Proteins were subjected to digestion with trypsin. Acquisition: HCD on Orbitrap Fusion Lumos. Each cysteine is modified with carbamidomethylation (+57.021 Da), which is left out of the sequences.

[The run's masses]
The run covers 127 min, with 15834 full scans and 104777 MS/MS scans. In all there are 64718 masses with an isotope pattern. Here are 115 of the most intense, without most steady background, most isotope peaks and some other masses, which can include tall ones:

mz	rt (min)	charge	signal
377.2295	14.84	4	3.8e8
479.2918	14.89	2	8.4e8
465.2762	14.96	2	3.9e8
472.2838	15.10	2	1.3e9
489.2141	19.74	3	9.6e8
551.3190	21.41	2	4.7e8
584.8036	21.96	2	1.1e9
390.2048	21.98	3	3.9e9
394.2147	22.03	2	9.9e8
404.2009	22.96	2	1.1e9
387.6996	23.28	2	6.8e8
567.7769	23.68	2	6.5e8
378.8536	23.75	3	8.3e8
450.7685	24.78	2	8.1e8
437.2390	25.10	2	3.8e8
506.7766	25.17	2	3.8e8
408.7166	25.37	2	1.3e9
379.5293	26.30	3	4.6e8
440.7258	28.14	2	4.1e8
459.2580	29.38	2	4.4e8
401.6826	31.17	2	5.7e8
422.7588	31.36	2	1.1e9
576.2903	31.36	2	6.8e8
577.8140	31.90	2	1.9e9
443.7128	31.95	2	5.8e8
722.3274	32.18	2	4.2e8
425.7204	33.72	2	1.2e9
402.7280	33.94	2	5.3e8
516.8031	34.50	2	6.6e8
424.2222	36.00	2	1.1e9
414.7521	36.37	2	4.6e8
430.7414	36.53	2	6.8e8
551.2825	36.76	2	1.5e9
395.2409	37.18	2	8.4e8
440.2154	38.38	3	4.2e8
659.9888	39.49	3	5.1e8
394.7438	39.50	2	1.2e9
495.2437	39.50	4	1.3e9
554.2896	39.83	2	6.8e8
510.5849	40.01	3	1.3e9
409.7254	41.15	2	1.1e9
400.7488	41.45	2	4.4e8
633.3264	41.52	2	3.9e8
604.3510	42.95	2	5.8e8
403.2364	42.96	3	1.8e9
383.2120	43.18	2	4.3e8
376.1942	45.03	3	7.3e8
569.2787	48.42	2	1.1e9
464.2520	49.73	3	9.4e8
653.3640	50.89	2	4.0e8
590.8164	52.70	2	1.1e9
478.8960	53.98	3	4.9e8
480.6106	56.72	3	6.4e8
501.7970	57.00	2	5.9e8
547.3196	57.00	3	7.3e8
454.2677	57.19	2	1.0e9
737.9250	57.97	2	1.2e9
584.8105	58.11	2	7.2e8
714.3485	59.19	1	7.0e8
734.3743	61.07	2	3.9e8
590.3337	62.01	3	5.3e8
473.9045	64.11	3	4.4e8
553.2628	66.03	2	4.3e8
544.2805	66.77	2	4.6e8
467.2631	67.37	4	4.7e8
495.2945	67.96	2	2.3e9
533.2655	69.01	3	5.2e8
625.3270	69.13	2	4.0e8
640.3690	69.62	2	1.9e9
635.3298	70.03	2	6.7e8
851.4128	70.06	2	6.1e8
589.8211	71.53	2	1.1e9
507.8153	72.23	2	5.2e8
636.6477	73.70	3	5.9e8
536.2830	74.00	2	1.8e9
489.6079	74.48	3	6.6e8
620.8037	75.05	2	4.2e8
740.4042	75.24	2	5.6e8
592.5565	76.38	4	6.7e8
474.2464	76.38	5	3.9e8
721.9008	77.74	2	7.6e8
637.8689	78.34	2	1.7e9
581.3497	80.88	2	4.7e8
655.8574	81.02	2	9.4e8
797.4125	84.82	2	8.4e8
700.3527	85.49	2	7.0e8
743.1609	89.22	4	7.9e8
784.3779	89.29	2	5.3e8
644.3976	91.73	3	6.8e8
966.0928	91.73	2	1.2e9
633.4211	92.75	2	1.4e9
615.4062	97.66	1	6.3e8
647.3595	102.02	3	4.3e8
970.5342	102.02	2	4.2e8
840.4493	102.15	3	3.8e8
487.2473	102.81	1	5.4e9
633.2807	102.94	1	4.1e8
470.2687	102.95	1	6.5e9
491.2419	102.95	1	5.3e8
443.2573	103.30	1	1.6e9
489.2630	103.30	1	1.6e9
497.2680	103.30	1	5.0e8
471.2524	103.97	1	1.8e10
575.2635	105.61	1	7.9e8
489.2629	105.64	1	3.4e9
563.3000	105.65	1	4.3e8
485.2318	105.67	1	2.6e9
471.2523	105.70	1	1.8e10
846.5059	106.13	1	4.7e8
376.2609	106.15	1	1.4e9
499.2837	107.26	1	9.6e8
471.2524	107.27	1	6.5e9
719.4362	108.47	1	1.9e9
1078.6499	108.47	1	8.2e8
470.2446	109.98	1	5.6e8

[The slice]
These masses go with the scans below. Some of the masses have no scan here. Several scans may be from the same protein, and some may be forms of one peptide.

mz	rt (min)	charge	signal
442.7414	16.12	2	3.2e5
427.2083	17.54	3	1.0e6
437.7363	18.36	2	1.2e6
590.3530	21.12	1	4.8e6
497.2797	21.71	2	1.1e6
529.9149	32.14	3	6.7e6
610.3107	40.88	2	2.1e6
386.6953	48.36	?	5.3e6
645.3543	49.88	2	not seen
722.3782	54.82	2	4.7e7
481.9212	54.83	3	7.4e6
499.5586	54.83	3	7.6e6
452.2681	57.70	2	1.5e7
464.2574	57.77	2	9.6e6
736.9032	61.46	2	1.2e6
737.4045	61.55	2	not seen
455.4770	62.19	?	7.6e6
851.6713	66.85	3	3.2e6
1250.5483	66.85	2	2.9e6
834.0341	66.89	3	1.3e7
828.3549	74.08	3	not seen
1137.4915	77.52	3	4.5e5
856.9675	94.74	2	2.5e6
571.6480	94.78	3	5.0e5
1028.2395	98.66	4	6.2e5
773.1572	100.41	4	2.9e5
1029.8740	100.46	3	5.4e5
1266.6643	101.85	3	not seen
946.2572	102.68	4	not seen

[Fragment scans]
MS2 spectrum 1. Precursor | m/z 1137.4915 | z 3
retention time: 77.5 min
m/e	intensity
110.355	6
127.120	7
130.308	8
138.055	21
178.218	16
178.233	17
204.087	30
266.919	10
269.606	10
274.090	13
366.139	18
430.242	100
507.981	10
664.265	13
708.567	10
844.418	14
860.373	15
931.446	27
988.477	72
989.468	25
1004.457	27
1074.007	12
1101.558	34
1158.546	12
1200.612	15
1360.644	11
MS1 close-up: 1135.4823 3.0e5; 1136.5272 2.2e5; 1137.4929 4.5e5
Sequence: AEDGGFSPVQCDPAQGSCWCVLGSGEEVPGTR as its M+1 isotope - 0.85
Matched peaks: 430.242 (y4), 844.418 (y8), 931.446 (y9), 988.477 (y10), 1101.558 (y11), 1200.612 (y12), 1360.644 (y13), 1074.007 (y20 2+), 664.265 (b7), 860.373 (b9)

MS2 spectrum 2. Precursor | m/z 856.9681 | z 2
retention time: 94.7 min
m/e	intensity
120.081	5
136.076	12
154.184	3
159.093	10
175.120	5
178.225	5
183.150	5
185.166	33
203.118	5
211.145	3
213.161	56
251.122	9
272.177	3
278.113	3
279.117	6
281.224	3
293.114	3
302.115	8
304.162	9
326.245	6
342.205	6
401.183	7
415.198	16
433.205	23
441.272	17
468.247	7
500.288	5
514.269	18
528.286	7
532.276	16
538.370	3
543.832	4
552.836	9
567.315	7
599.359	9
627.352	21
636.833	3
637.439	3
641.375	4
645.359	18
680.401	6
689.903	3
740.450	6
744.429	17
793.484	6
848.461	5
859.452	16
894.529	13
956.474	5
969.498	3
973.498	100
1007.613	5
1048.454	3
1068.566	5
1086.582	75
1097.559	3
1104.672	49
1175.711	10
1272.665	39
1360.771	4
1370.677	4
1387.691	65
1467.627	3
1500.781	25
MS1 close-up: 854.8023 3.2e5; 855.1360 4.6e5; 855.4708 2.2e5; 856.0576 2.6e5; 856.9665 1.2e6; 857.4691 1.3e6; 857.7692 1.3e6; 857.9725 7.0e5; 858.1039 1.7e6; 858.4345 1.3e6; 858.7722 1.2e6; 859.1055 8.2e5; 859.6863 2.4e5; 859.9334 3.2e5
Sequence: VLIDWINDVLVEER - 0.99
Matched peaks: 175.120 (y1), 304.162 (y2), 433.205 (y3), 532.276 (y4), 645.359 (y5), 744.429 (y6), 859.452 (y7), 973.498 (y8), 1086.582 (y9), 1272.665 (y10), 636.833 (y10 2+), 1387.691 (y11), 1500.781 (y12), 213.161 (b2), 326.245 (b3), 441.272 (b4), 627.352 (b5), 415.198 (y3-H2O), 514.269 (y4-H2O), 956.474 (y8-NH3), 185.166 (a2), 599.359 (a5), 848.461 (prec-NH3 2+), 302.115 (internal-DW), 342.205 (internal-LID), 528.286 (internal-LIDW), 159.093 (immonium W)
Probably mixed in: FMYEYSINYGQAPLTLLVGYTK (3+, m/z 857.77): 279.117 (b2), 468.247 (y4), 567.315 (y5), 680.401 (y6), 793.484 (y7), 894.529 (y8), 1007.613 (y9), 1048.454 (b8), 1104.672 (y10), 1175.711 (y11), 1467.627 (b12)

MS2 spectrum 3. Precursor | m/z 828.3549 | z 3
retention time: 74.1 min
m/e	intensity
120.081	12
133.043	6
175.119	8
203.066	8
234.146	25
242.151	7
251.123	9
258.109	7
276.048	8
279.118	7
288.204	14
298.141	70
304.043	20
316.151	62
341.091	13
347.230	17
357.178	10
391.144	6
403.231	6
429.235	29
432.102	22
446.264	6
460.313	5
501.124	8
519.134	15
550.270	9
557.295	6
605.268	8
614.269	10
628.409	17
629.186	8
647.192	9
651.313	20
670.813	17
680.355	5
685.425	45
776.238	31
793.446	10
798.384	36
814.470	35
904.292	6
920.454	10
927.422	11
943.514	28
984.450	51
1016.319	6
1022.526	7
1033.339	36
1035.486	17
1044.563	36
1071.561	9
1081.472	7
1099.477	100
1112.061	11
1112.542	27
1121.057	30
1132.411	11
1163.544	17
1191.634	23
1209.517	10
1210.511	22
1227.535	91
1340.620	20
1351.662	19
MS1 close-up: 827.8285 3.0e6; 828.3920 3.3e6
Sequence: CCQ(-17.03)SQEQEVCFTEEGPALISK - 0.75
Matched peaks: 234.146 (y2), 347.230 (y3), 460.313 (y4), 628.409 (y6), 685.425 (y7), 814.470 (y8), 943.514 (y9), 1044.563 (y10), 1191.634 (y11), 1351.662 (y12), 432.102 (b3), 519.134 (b4), 647.192 (b5), 776.238 (b6), 904.292 (b7), 1033.339 (b8), 1132.411 (b9), 501.124 (b4-H2O), 629.186 (b5-H2O), 1016.319 (b8-NH3), 133.043 (a1), 357.178 (internal-QEV), 120.081 (immonium F)

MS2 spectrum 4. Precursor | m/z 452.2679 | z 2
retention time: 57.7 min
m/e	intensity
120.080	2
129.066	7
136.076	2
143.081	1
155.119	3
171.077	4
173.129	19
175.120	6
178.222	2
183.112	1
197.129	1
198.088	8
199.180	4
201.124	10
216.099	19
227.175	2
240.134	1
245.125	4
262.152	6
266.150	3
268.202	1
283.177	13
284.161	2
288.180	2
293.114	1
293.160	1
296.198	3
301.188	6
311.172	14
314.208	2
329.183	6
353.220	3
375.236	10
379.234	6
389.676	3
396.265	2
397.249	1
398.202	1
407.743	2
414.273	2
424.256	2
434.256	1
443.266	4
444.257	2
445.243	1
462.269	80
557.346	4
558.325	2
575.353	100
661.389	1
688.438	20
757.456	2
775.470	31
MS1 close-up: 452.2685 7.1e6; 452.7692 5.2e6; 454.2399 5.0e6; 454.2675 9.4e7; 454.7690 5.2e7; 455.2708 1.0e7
Sequence: GASLLSLSR - 0.99
Matched peaks: 175.120 (y1), 262.152 (y2), 375.236 (y3), 462.269 (y4), 575.353 (y5), 288.180 (y5 2+), 688.438 (y6), 775.470 (y7), 129.066 (b2), 216.099 (b3), 329.183 (b4), 245.125 (y2-NH3), 444.257 (y4-H2O), 445.243 (y4-NH3), 557.346 (y5-H2O), 558.325 (y5-NH3), 757.456 (y7-H2O), 379.234 (y7-H2O 2+), 198.088 (b3-H2O), 311.172 (b4-H2O), 424.256 (b5-H2O), 301.188 (a4), 443.266 (prec-H2O 2+), 173.129 (internal-SL-CO), 183.112 (internal-SL-H2O), 199.180 (internal-LL-CO), 201.124 (internal-SL), 227.175 (internal-LL), 296.198 (internal-SLL-H2O), 314.208 (internal-SLL)

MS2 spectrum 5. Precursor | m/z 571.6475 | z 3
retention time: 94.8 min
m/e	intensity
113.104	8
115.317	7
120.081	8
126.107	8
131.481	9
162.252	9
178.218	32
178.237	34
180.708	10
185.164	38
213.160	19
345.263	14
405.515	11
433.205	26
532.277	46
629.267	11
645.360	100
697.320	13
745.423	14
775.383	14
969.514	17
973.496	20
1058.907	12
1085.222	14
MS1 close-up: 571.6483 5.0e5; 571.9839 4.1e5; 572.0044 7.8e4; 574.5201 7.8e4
Same neutral mass as scan 2, at another charge and at about the same time. Shared peaks include scan 2's b2, y3, y4, y5 and y8.
Sequence: VLIDWINDVLVEER - 0.90
Matched peaks: 433.205 (y3), 532.277 (y4), 645.360 (y5), 973.496 (y8), 213.160 (b2), 969.514 (b8), 185.164 (a2)

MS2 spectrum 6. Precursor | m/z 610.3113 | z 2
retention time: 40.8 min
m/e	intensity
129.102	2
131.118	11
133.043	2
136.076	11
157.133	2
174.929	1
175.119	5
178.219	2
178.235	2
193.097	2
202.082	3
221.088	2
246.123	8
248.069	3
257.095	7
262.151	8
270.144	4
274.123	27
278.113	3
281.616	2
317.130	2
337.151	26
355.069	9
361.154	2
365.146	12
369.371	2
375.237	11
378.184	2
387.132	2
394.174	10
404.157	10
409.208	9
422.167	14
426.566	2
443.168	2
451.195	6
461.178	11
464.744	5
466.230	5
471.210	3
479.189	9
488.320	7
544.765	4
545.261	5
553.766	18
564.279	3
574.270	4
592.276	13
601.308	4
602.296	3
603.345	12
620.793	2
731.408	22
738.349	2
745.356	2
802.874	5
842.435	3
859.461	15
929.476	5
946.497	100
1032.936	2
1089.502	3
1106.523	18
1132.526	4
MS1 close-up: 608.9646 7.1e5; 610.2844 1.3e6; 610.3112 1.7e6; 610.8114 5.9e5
Sequence: ICSQQDILSR - 0.99
Matched peaks: 175.119 (y1), 262.151 (y2), 375.237 (y3), 488.320 (y4), 603.345 (y5), 731.408 (y6), 859.461 (y7), 946.497 (y8), 1106.523 (y9), 553.766 (y9 2+), 274.123 (b2), 361.154 (b3), 842.435 (y7-NH3), 929.476 (y8-NH3), 464.744 (y8-H2O 2+), 1089.502 (y9-NH3), 544.765 (y9-H2O 2+), 545.261 (y9-NH3 2+), 471.210 (b4-H2O), 246.123 (a2), 601.308 (prec-H2O 2+), 248.069 (internal-CS), 133.043 (immonium C(cam))

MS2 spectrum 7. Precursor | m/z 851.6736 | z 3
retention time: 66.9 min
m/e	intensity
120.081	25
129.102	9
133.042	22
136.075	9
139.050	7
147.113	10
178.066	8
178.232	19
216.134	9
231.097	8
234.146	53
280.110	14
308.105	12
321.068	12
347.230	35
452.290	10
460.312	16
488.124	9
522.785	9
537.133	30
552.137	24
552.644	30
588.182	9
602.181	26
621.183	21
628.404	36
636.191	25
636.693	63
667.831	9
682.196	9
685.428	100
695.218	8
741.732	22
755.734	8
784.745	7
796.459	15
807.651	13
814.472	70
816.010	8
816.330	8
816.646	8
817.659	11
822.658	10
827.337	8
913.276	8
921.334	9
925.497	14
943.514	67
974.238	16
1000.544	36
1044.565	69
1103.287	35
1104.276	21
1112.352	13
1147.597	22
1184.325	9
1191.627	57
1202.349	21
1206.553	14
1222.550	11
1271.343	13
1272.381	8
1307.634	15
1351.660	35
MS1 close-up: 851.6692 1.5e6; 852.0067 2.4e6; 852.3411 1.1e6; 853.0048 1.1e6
Sequence: CCQSQEQEVCFTEEGPALISK + an iron(III) ion in place of three protons (+52.911 Da) (site open) - 0.90
Matched peaks: 147.113 (y1), 234.146 (y2), 347.230 (y3), 460.312 (y4), 628.404 (y6), 685.428 (y7), 814.472 (y8), 943.514 (y9), 1044.565 (y10), 522.785 (y10 2+), 1191.627 (y11), 1351.660 (y12), 321.068 (b2), 974.238 (b7), 1103.287 (b8), 1202.349 (b9), 129.102 (y1-H2O), 216.134 (y2-H2O), 796.459 (y8-H2O), 925.497 (y9-H2O), 667.831 (y12-NH3 2+), 1184.325 (b9-H2O), 133.042 (a1), 231.097 (internal-TE), 120.081 (immonium F)

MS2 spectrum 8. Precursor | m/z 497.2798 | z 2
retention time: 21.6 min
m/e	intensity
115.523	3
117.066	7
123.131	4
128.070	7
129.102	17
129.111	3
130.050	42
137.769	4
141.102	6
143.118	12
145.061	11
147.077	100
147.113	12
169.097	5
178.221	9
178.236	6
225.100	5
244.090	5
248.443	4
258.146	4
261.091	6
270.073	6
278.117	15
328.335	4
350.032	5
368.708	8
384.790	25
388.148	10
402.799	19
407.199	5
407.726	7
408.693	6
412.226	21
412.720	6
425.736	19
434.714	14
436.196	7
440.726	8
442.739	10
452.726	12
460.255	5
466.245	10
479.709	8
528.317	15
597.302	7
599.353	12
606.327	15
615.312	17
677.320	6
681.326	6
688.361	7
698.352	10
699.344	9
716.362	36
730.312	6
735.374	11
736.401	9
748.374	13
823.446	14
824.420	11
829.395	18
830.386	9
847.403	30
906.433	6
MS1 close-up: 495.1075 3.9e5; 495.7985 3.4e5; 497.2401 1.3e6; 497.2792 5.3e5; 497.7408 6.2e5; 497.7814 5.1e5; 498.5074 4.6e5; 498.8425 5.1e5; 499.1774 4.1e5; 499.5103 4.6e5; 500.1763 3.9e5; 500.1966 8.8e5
Sequence: GISHAPNAVK - 0.99
Matched peaks: 147.113 (y1), 528.317 (y5), 599.353 (y6), 736.401 (y7), 368.708 (y7 2+), 823.446 (y8), 412.226 (y8 2+), 258.146 (b3), 466.245 (b5), 748.374 (b8), 129.102 (y1-H2O), 460.255 (y9-NH3 2+), 143.118 (a2)

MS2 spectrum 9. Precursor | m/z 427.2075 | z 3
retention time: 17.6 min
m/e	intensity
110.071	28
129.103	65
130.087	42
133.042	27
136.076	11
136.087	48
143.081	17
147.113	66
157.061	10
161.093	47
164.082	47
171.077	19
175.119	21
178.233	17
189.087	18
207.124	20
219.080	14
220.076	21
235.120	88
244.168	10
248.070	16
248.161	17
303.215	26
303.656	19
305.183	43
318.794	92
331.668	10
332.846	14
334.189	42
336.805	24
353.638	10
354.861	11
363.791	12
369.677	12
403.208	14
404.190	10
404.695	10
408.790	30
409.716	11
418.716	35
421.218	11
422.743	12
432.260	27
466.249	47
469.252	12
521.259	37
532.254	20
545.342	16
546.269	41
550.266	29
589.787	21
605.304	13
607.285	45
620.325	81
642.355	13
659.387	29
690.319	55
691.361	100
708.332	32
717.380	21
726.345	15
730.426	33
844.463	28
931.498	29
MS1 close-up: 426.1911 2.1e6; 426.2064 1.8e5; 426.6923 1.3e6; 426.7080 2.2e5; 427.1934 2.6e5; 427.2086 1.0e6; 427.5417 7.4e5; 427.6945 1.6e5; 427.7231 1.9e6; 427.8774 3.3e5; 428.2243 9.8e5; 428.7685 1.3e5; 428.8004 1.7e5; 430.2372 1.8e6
Sequence: TSCSNANLEKR - 0.99
Matched peaks: 175.119 (y1), 303.215 (y2), 432.260 (y3), 545.342 (y4), 659.387 (y5), 730.426 (y6), 844.463 (y7), 422.743 (y7 2+), 931.498 (y8), 466.249 (y8 2+), 546.269 (y9 2+), 589.787 (y10 2+), 189.087 (b2), 642.355 (y5-NH3), 171.077 (b2-H2O), 161.093 (a2), 133.042 (immonium C(cam))

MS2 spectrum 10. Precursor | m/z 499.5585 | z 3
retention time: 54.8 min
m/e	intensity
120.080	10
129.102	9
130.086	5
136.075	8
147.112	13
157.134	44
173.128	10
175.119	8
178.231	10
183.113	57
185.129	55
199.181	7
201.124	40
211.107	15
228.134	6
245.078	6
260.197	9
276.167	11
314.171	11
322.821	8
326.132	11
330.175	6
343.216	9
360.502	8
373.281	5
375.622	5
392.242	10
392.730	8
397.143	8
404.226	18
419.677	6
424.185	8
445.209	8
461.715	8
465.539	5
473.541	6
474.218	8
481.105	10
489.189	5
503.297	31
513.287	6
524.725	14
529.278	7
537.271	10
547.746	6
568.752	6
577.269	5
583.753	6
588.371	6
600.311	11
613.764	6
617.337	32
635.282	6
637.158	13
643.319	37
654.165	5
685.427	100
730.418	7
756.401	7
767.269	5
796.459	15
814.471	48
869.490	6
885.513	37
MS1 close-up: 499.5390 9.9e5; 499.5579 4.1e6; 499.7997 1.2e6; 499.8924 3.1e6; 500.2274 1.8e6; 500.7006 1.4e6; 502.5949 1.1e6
Sequence: EVDEQLLNVQTR + an iron(III) ion in place of three protons (+52.911 Da) (site open) - 0.90
Matched peaks: 175.119 (y1), 276.167 (y2), 404.226 (y3), 503.297 (y4), 617.337 (y5), 730.418 (y6), 577.269 (y9 2+), 654.165 (b5), 600.311 (y5-NH3), 568.752 (y9-NH3 2+), 211.107 (b2-H2O), 326.132 (b3-H2O), 201.124 (a2)

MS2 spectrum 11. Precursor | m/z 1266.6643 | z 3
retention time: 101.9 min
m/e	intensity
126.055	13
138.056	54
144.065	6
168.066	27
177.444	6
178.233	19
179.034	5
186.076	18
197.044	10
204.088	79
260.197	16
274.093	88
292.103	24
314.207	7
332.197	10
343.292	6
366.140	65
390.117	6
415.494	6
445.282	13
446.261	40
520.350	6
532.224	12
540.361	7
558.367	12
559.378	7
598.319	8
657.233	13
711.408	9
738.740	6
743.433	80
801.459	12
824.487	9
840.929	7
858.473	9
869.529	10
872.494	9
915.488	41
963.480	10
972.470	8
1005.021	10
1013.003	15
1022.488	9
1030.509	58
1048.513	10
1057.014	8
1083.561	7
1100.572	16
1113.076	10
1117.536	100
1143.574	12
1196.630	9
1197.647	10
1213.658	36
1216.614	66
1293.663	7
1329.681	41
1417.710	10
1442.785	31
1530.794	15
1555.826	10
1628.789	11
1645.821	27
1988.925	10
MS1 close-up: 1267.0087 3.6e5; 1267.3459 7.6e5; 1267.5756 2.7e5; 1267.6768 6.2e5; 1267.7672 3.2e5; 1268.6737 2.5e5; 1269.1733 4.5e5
Sequence: AIFILNEANNLGM(+15.99)LDPNSVSLIILVSDGDPTVGELK - 0.90
Matched peaks: 260.197 (y2), 446.261 (y4), 743.433 (y7), 858.473 (y8), 915.488 (y9), 1030.509 (y10), 1117.536 (y11), 1216.614 (y12), 1329.681 (y13), 1442.785 (y14), 332.197 (b3), 445.282 (b4), 558.367 (b5), 801.459 (b7), 872.494 (b8), 1100.572 (b10), 1213.658 (b11), 1417.710 (b13), 1530.794 (b14), 1645.821 (b15), 540.361 (b5-H2O), 1083.561 (b10-NH3), 1196.630 (b11-NH3), 1628.789 (b15-NH3), 314.207 (internal-SLI), 598.319 (internal-PNSVSL)

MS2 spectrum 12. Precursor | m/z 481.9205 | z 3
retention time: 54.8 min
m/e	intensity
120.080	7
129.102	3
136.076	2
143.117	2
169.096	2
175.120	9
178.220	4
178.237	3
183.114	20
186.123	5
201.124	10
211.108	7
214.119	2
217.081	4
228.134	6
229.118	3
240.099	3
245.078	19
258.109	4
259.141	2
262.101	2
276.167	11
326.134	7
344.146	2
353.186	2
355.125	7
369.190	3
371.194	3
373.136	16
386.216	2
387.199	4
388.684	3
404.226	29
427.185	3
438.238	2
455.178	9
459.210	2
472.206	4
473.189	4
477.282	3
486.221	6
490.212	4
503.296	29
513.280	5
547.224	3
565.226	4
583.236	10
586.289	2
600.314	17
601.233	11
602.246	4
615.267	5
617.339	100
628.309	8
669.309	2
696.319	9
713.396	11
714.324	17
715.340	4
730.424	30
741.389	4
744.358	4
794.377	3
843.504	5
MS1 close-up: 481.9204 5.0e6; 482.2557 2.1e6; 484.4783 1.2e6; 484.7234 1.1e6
Compared with scan 10, the neutral mass is about 52.91 Da lighter. Shared peaks include that scan's y1, y2, y3, y4, y5 and y6.
Sequence: EVDEQLLNVQTR - 0.99
Matched peaks: 175.120 (y1), 276.167 (y2), 404.226 (y3), 503.296 (y4), 617.339 (y5), 730.424 (y6), 843.504 (y7), 229.118 (b2), 344.146 (b3), 473.189 (b4), 714.324 (b6), 259.141 (y2-NH3), 386.216 (y3-H2O), 387.199 (y3-NH3), 600.314 (y5-NH3), 713.396 (y6-NH3), 477.282 (y8-H2O 2+), 211.108 (b2-H2O), 326.134 (b3-H2O), 455.178 (b4-H2O), 583.236 (b5-H2O), 696.319 (b6-H2O), 201.124 (a2), 186.123 (internal-NV-CO), 214.119 (internal-NV), 217.081 (internal-DE-CO), 228.134 (internal-LN), 240.099 (internal-EQ-H2O), 245.078 (internal-DE), 258.109 (internal-EQ), 353.186 (internal-EQL-H2O), 355.125 (internal-DEQ-H2O), 371.194 (internal-EQL), 373.136 (internal-DEQ), 472.206 (internal-VDEQ), 486.221 (internal-DEQL)

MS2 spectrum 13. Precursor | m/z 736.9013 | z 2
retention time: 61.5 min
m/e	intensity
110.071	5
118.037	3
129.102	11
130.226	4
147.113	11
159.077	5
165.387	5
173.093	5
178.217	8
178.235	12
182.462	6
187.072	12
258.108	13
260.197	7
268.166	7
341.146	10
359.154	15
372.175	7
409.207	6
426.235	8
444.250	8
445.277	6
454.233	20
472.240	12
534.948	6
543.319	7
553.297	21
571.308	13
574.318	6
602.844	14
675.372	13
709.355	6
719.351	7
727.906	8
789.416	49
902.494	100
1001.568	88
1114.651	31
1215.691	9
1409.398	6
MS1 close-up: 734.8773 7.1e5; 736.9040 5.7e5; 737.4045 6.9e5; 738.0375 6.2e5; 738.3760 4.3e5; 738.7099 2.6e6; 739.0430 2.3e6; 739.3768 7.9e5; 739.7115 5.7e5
Sequence: GEATLVINTEANLK - 0.99
Matched peaks: 147.113 (y1), 260.197 (y2), 445.277 (y4), 574.318 (y5), 675.372 (y6), 789.416 (y7), 902.494 (y8), 1001.568 (y9), 1114.651 (y10), 1215.691 (y11), 187.072 (b2), 258.108 (b3), 359.154 (b4), 472.240 (b5), 571.308 (b6), 129.102 (y1-H2O), 341.146 (b4-H2O), 454.233 (b5-H2O), 553.297 (b6-H2O), 159.077 (a2), 173.093 (internal-AT)

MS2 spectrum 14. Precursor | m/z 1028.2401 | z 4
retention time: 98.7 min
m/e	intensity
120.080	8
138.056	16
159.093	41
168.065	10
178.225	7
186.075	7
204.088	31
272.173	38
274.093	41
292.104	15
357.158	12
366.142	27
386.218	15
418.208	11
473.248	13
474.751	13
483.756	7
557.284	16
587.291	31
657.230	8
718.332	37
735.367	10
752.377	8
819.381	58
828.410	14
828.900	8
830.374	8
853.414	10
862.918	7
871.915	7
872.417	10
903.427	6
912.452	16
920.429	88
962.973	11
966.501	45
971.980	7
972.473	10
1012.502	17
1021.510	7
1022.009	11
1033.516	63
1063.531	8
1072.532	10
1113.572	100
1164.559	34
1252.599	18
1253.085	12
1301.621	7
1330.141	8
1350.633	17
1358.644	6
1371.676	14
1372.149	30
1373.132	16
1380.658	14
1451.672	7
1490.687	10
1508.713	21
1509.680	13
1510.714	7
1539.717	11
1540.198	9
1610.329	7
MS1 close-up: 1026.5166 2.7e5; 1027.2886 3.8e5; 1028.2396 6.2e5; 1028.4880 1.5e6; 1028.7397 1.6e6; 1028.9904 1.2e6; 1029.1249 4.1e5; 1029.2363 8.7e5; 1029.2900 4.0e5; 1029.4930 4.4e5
Sequence: RHEDTLTLFPMQGESVTVTMDNVGTWMLTTMNSNPR - 0.99
Matched peaks: 272.173 (y2), 386.218 (y3), 473.248 (y4), 587.291 (y5), 718.332 (y6), 819.381 (y7), 920.429 (y8), 1033.516 (y9), 1164.559 (y10), 1350.633 (y11), 1451.672 (y12), 1508.713 (y13), 752.377 (b6), 853.414 (b7), 966.501 (b8), 483.756 (b8 2+), 1113.572 (b9), 557.284 (b9 2+), 735.367 (b12 2+), 871.915 (b15 2+), 971.980 (b17 2+), 1021.510 (b18 2+), 1301.621 (b23 2+), 1330.141 (b24 2+), 1380.658 (b25 2+), 1490.687 (y13-H2O), 418.208 (b7-H2O 2+), 474.751 (b8-H2O 2+), 862.918 (b15-H2O 2+), 912.452 (b16-H2O 2+), 962.973 (b17-H2O 2+), 1012.502 (b18-H2O 2+), 1372.149 (b25-NH3 2+), 357.158 (internal-PMQ), 120.080 (immonium F), 159.093 (immonium W), 872.417 (b15 2+ M+1), 972.473 (b17 2+ M+1), 1022.009 (b18 2+ M+1)

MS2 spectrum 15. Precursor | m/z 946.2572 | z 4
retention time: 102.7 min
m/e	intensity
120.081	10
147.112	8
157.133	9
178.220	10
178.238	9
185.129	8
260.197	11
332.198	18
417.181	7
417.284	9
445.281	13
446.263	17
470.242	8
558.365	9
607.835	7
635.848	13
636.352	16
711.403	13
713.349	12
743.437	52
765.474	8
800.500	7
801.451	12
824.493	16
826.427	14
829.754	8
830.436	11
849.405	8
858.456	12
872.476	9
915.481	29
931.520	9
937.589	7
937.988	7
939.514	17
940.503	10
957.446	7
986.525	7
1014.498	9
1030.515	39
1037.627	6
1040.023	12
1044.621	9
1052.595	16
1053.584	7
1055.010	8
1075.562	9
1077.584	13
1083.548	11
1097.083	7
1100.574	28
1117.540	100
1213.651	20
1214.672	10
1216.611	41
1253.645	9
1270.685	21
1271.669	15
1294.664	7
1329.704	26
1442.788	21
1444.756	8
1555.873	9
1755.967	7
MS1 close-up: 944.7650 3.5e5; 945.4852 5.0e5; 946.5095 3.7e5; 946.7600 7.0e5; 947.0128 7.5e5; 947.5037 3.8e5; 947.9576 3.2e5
Compared with scan 11, the neutral mass is about 15.97 Da lighter. The peaks in common include that scan's y7, y8, y9, y10, y11, y12, y13 and y14.
Sequence: AIFILNEANNLGMLDPNSVSLIILVSDGDPTVGELK - 0.99
Matched peaks: 147.112 (y1), 260.197 (y2), 446.263 (y4), 743.437 (y7), 858.456 (y8), 915.481 (y9), 1030.515 (y10), 1117.540 (y11), 1216.611 (y12), 1329.704 (y13), 1442.788 (y14), 1555.873 (y15), 1755.967 (y17), 185.129 (b2), 332.198 (b3), 445.281 (b4), 558.365 (b5), 801.451 (b7), 872.476 (b8), 986.525 (b9), 1100.574 (b10), 1213.651 (b11), 1270.685 (b12), 1083.548 (b10-NH3), 1253.645 (b12-NH3), 157.133 (a2), 417.284 (a4), 417.181 (internal-GMLD), 120.081 (immonium F)

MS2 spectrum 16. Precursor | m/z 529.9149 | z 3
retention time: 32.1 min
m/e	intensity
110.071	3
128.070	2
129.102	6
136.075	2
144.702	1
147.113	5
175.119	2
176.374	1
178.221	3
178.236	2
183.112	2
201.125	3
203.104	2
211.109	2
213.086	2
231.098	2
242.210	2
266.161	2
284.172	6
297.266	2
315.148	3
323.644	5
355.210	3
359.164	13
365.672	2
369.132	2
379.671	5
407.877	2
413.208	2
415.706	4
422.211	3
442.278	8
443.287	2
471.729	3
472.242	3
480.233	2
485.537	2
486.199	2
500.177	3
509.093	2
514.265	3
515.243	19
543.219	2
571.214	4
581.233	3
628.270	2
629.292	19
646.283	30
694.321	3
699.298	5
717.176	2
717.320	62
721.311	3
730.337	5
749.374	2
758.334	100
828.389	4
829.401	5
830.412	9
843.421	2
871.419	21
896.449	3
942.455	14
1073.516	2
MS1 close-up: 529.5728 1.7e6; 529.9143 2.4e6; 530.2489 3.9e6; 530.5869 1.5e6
Sequence: VREEDEIAMCAHK - 0.99
Matched peaks: 147.113 (y1), 284.172 (y2), 355.210 (y3), 515.243 (y4), 646.283 (y5), 323.644 (y5 2+), 717.320 (y6), 359.164 (y6 2+), 830.412 (y7), 415.706 (y7 2+), 480.233 (y8 2+), 514.265 (b4), 629.292 (b5), 315.148 (b5 2+), 758.334 (b6), 379.671 (b6 2+), 871.419 (b7), 942.455 (b8), 471.729 (b8 2+), 721.311 (b12 2+), 129.102 (y1-H2O), 266.161 (y2-H2O), 730.337 (a6), 843.421 (a7), 369.132 (internal-CAH), 500.177 (internal-MCAH), 110.071 (immonium H)

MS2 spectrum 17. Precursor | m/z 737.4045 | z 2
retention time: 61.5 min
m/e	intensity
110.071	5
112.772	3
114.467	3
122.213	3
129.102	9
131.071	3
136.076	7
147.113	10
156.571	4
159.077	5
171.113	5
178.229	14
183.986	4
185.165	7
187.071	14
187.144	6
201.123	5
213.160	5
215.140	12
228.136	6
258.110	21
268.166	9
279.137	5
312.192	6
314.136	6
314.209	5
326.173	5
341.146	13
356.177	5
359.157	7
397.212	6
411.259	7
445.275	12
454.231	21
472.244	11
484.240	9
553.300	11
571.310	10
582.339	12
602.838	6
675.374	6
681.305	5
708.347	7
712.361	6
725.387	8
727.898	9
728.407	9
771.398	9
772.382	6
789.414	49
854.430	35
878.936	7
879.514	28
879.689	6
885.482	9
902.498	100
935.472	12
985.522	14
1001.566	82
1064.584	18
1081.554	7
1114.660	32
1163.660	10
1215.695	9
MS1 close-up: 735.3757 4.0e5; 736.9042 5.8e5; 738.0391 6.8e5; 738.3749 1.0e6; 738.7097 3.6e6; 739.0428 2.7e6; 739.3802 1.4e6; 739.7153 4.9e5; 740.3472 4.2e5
Sequence: GEATLVINTEANLK as its M+1 isotope - 0.99
Matched peaks: 147.113 (y1), 445.275 (y4), 675.374 (y6), 789.414 (y7), 902.498 (y8), 1001.566 (y9), 1114.660 (y10), 1215.695 (y11), 187.071 (b2), 258.110 (b3), 359.157 (b4), 472.244 (b5), 571.310 (b6), 129.102 (y1-H2O), 771.398 (y7-H2O), 772.382 (y7-NH3), 885.482 (y8-NH3), 341.146 (b4-H2O), 454.231 (b5-H2O), 553.300 (b6-H2O), 1081.554 (b11-H2O), 159.077 (a2), 727.898 (prec-H2O 2+), 185.165 (internal-LV-CO), 187.144 (internal-TL-CO), 213.160 (internal-LV), 215.140 (internal-TL), 228.136 (internal-IN), 314.209 (internal-TLV)

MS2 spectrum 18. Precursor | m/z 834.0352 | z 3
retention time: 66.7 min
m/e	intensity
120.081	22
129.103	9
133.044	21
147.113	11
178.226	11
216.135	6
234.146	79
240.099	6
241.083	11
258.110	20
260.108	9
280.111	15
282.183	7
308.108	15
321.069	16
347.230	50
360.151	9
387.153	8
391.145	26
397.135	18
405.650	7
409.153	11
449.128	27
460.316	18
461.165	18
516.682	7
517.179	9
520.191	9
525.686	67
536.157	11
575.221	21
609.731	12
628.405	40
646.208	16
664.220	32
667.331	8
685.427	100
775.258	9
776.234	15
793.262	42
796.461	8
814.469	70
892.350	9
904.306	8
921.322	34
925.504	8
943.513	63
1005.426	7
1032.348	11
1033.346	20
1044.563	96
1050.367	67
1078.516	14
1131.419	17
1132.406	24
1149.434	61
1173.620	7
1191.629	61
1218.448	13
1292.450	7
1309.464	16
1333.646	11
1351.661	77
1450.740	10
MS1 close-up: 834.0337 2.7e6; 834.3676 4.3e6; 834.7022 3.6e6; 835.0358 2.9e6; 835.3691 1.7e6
Relative to scan 7, this peptide measures about 52.92 Da lighter. Recurring here: that scan's y4, y6, y7, y8, y9, y10, y11 and y12. Moved by the same mass: scan 7's b7 to 921.322, b8 to 1050.367, b9 to 1149.434.
Sequence: CCQSQEQEVCFTEEGPALISK - 0.99
Matched peaks: 147.113 (y1), 234.146 (y2), 347.230 (y3), 460.316 (y4), 628.405 (y6), 685.427 (y7), 814.469 (y8), 943.513 (y9), 1044.563 (y10), 1191.629 (y11), 1351.661 (y12), 1450.740 (y13), 321.069 (b2), 449.128 (b3), 536.157 (b4), 664.220 (b5), 793.262 (b6), 921.322 (b7), 1050.367 (b8), 1149.434 (b9), 1309.464 (b10), 129.103 (y1-H2O), 216.135 (y2-H2O), 796.461 (y8-H2O), 925.504 (y9-H2O), 1173.620 (y11-H2O), 1333.646 (y12-H2O), 667.331 (y12-H2O 2+), 646.208 (b5-H2O), 775.258 (b6-H2O), 776.234 (b6-NH3), 1032.348 (b8-H2O), 1033.346 (b8-NH3), 1131.419 (b9-H2O), 1132.406 (b9-NH3), 1292.450 (b10-NH3), 133.044 (a1), 240.099 (internal-QE-H2O), 258.110 (internal-QE), 260.108 (internal-VC), 280.111 (internal-CF-CO), 282.183 (internal-PAL), 308.108 (internal-CF), 387.153 (internal-EQE), 391.145 (internal-CFT-H2O), 409.153 (internal-CFT), 120.081 (immonium F)

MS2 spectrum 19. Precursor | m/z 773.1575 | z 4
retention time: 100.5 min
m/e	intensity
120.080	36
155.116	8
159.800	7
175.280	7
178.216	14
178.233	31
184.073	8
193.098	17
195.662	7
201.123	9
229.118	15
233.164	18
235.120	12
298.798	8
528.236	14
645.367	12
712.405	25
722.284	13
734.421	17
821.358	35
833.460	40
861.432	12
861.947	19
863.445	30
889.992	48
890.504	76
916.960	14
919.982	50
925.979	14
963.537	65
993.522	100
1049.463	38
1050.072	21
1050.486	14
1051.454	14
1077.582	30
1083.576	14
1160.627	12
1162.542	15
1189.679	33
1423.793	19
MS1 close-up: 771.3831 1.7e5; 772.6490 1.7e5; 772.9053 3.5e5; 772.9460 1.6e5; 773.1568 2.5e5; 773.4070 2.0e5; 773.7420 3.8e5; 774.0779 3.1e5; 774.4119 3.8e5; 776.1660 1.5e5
Sequence: ITSCMEVLDLFLNQPHPVLSSFVLAEK as its M+2 isotope - 0.90
Matched peaks: 1189.679 (y11), 1423.793 (y13), 712.405 (y13 2+), 833.460 (y15 2+), 889.992 (y16 2+), 963.537 (y17 2+), 1077.582 (y19 2+), 722.284 (b6), 821.358 (b7), 1049.463 (b9), 1162.542 (b10), 863.445 (y8-NH3), 201.123 (internal-LS), 229.118 (internal-EV), 235.120 (internal-PH), 120.080 (immonium F)

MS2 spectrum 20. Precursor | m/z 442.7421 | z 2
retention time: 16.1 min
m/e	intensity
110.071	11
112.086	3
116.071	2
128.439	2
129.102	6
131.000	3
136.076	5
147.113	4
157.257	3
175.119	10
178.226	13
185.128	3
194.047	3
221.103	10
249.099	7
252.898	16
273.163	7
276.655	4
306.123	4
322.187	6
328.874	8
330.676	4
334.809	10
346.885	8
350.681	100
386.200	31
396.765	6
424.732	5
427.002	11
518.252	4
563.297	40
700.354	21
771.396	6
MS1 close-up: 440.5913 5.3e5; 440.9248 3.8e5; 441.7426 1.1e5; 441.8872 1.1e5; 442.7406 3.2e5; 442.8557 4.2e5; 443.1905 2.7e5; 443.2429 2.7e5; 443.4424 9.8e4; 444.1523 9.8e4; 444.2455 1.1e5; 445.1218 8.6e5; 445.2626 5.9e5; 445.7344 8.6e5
Sequence: LAHGSPFR - 0.99
Matched peaks: 175.119 (y1), 700.354 (y6), 350.681 (y6 2+), 771.396 (y7), 386.200 (y7 2+), 185.128 (b2), 322.187 (b3), 563.297 (b6), 110.071 (immonium H), 112.086 (immonium R-NH3)

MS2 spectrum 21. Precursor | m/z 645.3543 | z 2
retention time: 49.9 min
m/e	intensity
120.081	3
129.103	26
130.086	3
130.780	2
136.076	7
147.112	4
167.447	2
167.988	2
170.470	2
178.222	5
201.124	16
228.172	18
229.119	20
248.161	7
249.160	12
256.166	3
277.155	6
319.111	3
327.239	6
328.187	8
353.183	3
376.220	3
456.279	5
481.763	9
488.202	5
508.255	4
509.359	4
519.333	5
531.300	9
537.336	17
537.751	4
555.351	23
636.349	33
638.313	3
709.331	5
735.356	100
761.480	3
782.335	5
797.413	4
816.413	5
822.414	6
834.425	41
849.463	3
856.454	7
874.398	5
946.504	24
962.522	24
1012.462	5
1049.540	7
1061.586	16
Sequence: EVVKVPMMQTK - 0.99
Matched peaks: 147.112 (y1), 248.161 (y2), 376.220 (y3), 735.356 (y6), 834.425 (y7), 962.522 (y8), 481.763 (y8 2+), 1061.586 (y9), 531.300 (y9 2+), 229.119 (b2), 328.187 (b3), 456.279 (b4), 555.351 (b5), 129.103 (y1-H2O), 130.086 (y1-NH3), 816.413 (y7-H2O), 537.336 (b5-H2O), 201.124 (a2), 636.349 (prec-H2O 2+), 228.172 (internal-VK), 327.239 (internal-VVK), 488.202 (internal-PMMQ)

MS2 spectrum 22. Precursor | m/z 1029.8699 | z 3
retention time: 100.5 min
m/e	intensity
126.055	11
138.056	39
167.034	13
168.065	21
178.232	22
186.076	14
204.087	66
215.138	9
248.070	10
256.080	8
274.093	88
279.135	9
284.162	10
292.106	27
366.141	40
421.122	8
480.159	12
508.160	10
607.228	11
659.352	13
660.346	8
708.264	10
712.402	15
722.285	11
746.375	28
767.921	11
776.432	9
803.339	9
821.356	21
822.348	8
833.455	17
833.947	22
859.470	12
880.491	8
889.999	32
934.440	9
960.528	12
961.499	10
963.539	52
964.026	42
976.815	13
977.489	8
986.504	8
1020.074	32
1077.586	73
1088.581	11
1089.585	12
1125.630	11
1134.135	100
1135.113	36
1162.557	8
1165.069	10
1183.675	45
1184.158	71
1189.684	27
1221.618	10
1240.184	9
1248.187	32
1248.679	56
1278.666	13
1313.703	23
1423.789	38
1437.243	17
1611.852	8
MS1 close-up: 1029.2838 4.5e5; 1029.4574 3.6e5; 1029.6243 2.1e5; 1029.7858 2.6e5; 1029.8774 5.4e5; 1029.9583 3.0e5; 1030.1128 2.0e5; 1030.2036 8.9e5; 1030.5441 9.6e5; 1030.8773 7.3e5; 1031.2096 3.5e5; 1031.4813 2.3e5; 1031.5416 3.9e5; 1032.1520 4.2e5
Sequence: ITSCMEVLDLFLNQPHPVLSSFVLAEK - 0.99
Matched peaks: 880.491 (y8), 1189.684 (y11), 1423.789 (y13), 712.402 (y13 2+), 776.432 (y14 2+), 833.455 (y15 2+), 889.999 (y16 2+), 963.539 (y17 2+), 1020.074 (y18 2+), 1077.586 (y19 2+), 1134.135 (y20 2+), 1183.675 (y21 2+), 1248.187 (y22 2+), 1313.703 (y23 2+), 1437.243 (y25 2+), 215.138 (b2), 722.285 (b6), 821.356 (b7), 934.440 (b8), 1162.557 (b10), 767.921 (y14-NH3 2+), 1125.630 (y20-NH3 2+), 284.162 (b3-H2O), 803.339 (b7-H2O), 248.070 (internal-SC), 421.122 (internal-CME), 480.159 (internal-TSCM), 1248.679 (y22 2+ M+1)

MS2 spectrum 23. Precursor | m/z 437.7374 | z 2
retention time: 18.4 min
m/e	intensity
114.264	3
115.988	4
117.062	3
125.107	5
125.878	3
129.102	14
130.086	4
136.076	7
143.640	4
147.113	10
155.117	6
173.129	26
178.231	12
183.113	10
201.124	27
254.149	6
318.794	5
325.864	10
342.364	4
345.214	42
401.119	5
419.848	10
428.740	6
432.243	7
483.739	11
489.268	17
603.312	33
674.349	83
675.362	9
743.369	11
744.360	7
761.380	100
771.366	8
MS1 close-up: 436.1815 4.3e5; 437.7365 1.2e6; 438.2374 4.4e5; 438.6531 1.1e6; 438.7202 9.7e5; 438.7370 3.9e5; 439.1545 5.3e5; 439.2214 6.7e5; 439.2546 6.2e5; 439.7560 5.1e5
Sequence: LSANGSPTK - 0.99
Matched peaks: 147.113 (y1), 345.214 (y3), 432.243 (y4), 489.268 (y5), 603.312 (y6), 674.349 (y7), 761.380 (y8), 201.124 (b2), 129.102 (y1-H2O), 130.086 (y1-NH3), 743.369 (y8-H2O), 744.360 (y8-NH3), 183.113 (b2-H2O), 254.149 (b3-H2O), 173.129 (a2)

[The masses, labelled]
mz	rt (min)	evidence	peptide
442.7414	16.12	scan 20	LAHGSPFR
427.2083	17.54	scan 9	TSCSNANLEKR
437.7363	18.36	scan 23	LSANGSPTK
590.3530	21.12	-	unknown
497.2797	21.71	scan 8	GISHAPNAVK
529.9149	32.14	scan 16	VREEDEIAMCAHK
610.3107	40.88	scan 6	ICSQQDILSR
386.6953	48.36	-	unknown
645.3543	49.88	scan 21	EVVKVPMMQTK
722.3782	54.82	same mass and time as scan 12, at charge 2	EVDEQLLNVQTR
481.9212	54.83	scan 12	EVDEQLLNVQTR
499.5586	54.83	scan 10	EVDEQLLNVQTR, carrying an iron(III) ion in place of three protons (+52.911 Da) at an undetermined site
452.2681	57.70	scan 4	GASLLSLSR
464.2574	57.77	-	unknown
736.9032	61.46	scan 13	GEATLVINTEANLK
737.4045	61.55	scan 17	GEATLVINTEANLK as its M+1 isotope
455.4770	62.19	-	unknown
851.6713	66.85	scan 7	CCQSQEQEVCFTEEGPALISK, carrying an iron(III) ion in place of three protons (+52.911 Da) at an undetermined site
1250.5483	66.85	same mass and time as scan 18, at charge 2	CCQSQEQEVCFTEEGPALISK
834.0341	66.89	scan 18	CCQSQEQEVCFTEEGPALISK
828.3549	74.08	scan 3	CCQ(-17.03)SQEQEVCFTEEGPALISK (uncertain)
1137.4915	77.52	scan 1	AEDGGFSPVQCDPAQGSCWCVLGSGEEVPGTR as its M+1 isotope
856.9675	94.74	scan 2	VLIDWINDVLVEER
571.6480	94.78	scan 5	VLIDWINDVLVEER
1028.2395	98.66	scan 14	RHEDTLTLFPMQGESVTVTMDNVGTWMLTTMNSNPR
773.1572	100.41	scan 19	ITSCMEVLDLFLNQPHPVLSSFVLAEK as its M+2 isotope
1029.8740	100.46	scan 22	ITSCMEVLDLFLNQPHPVLSSFVLAEK
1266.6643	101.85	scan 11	AIFILNEANNLGM(+15.99)LDPNSVSLIILVSDGDPTVGELK
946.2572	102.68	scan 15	AIFILNEANNLGMLDPNSVSLIILVSDGDPTVGELK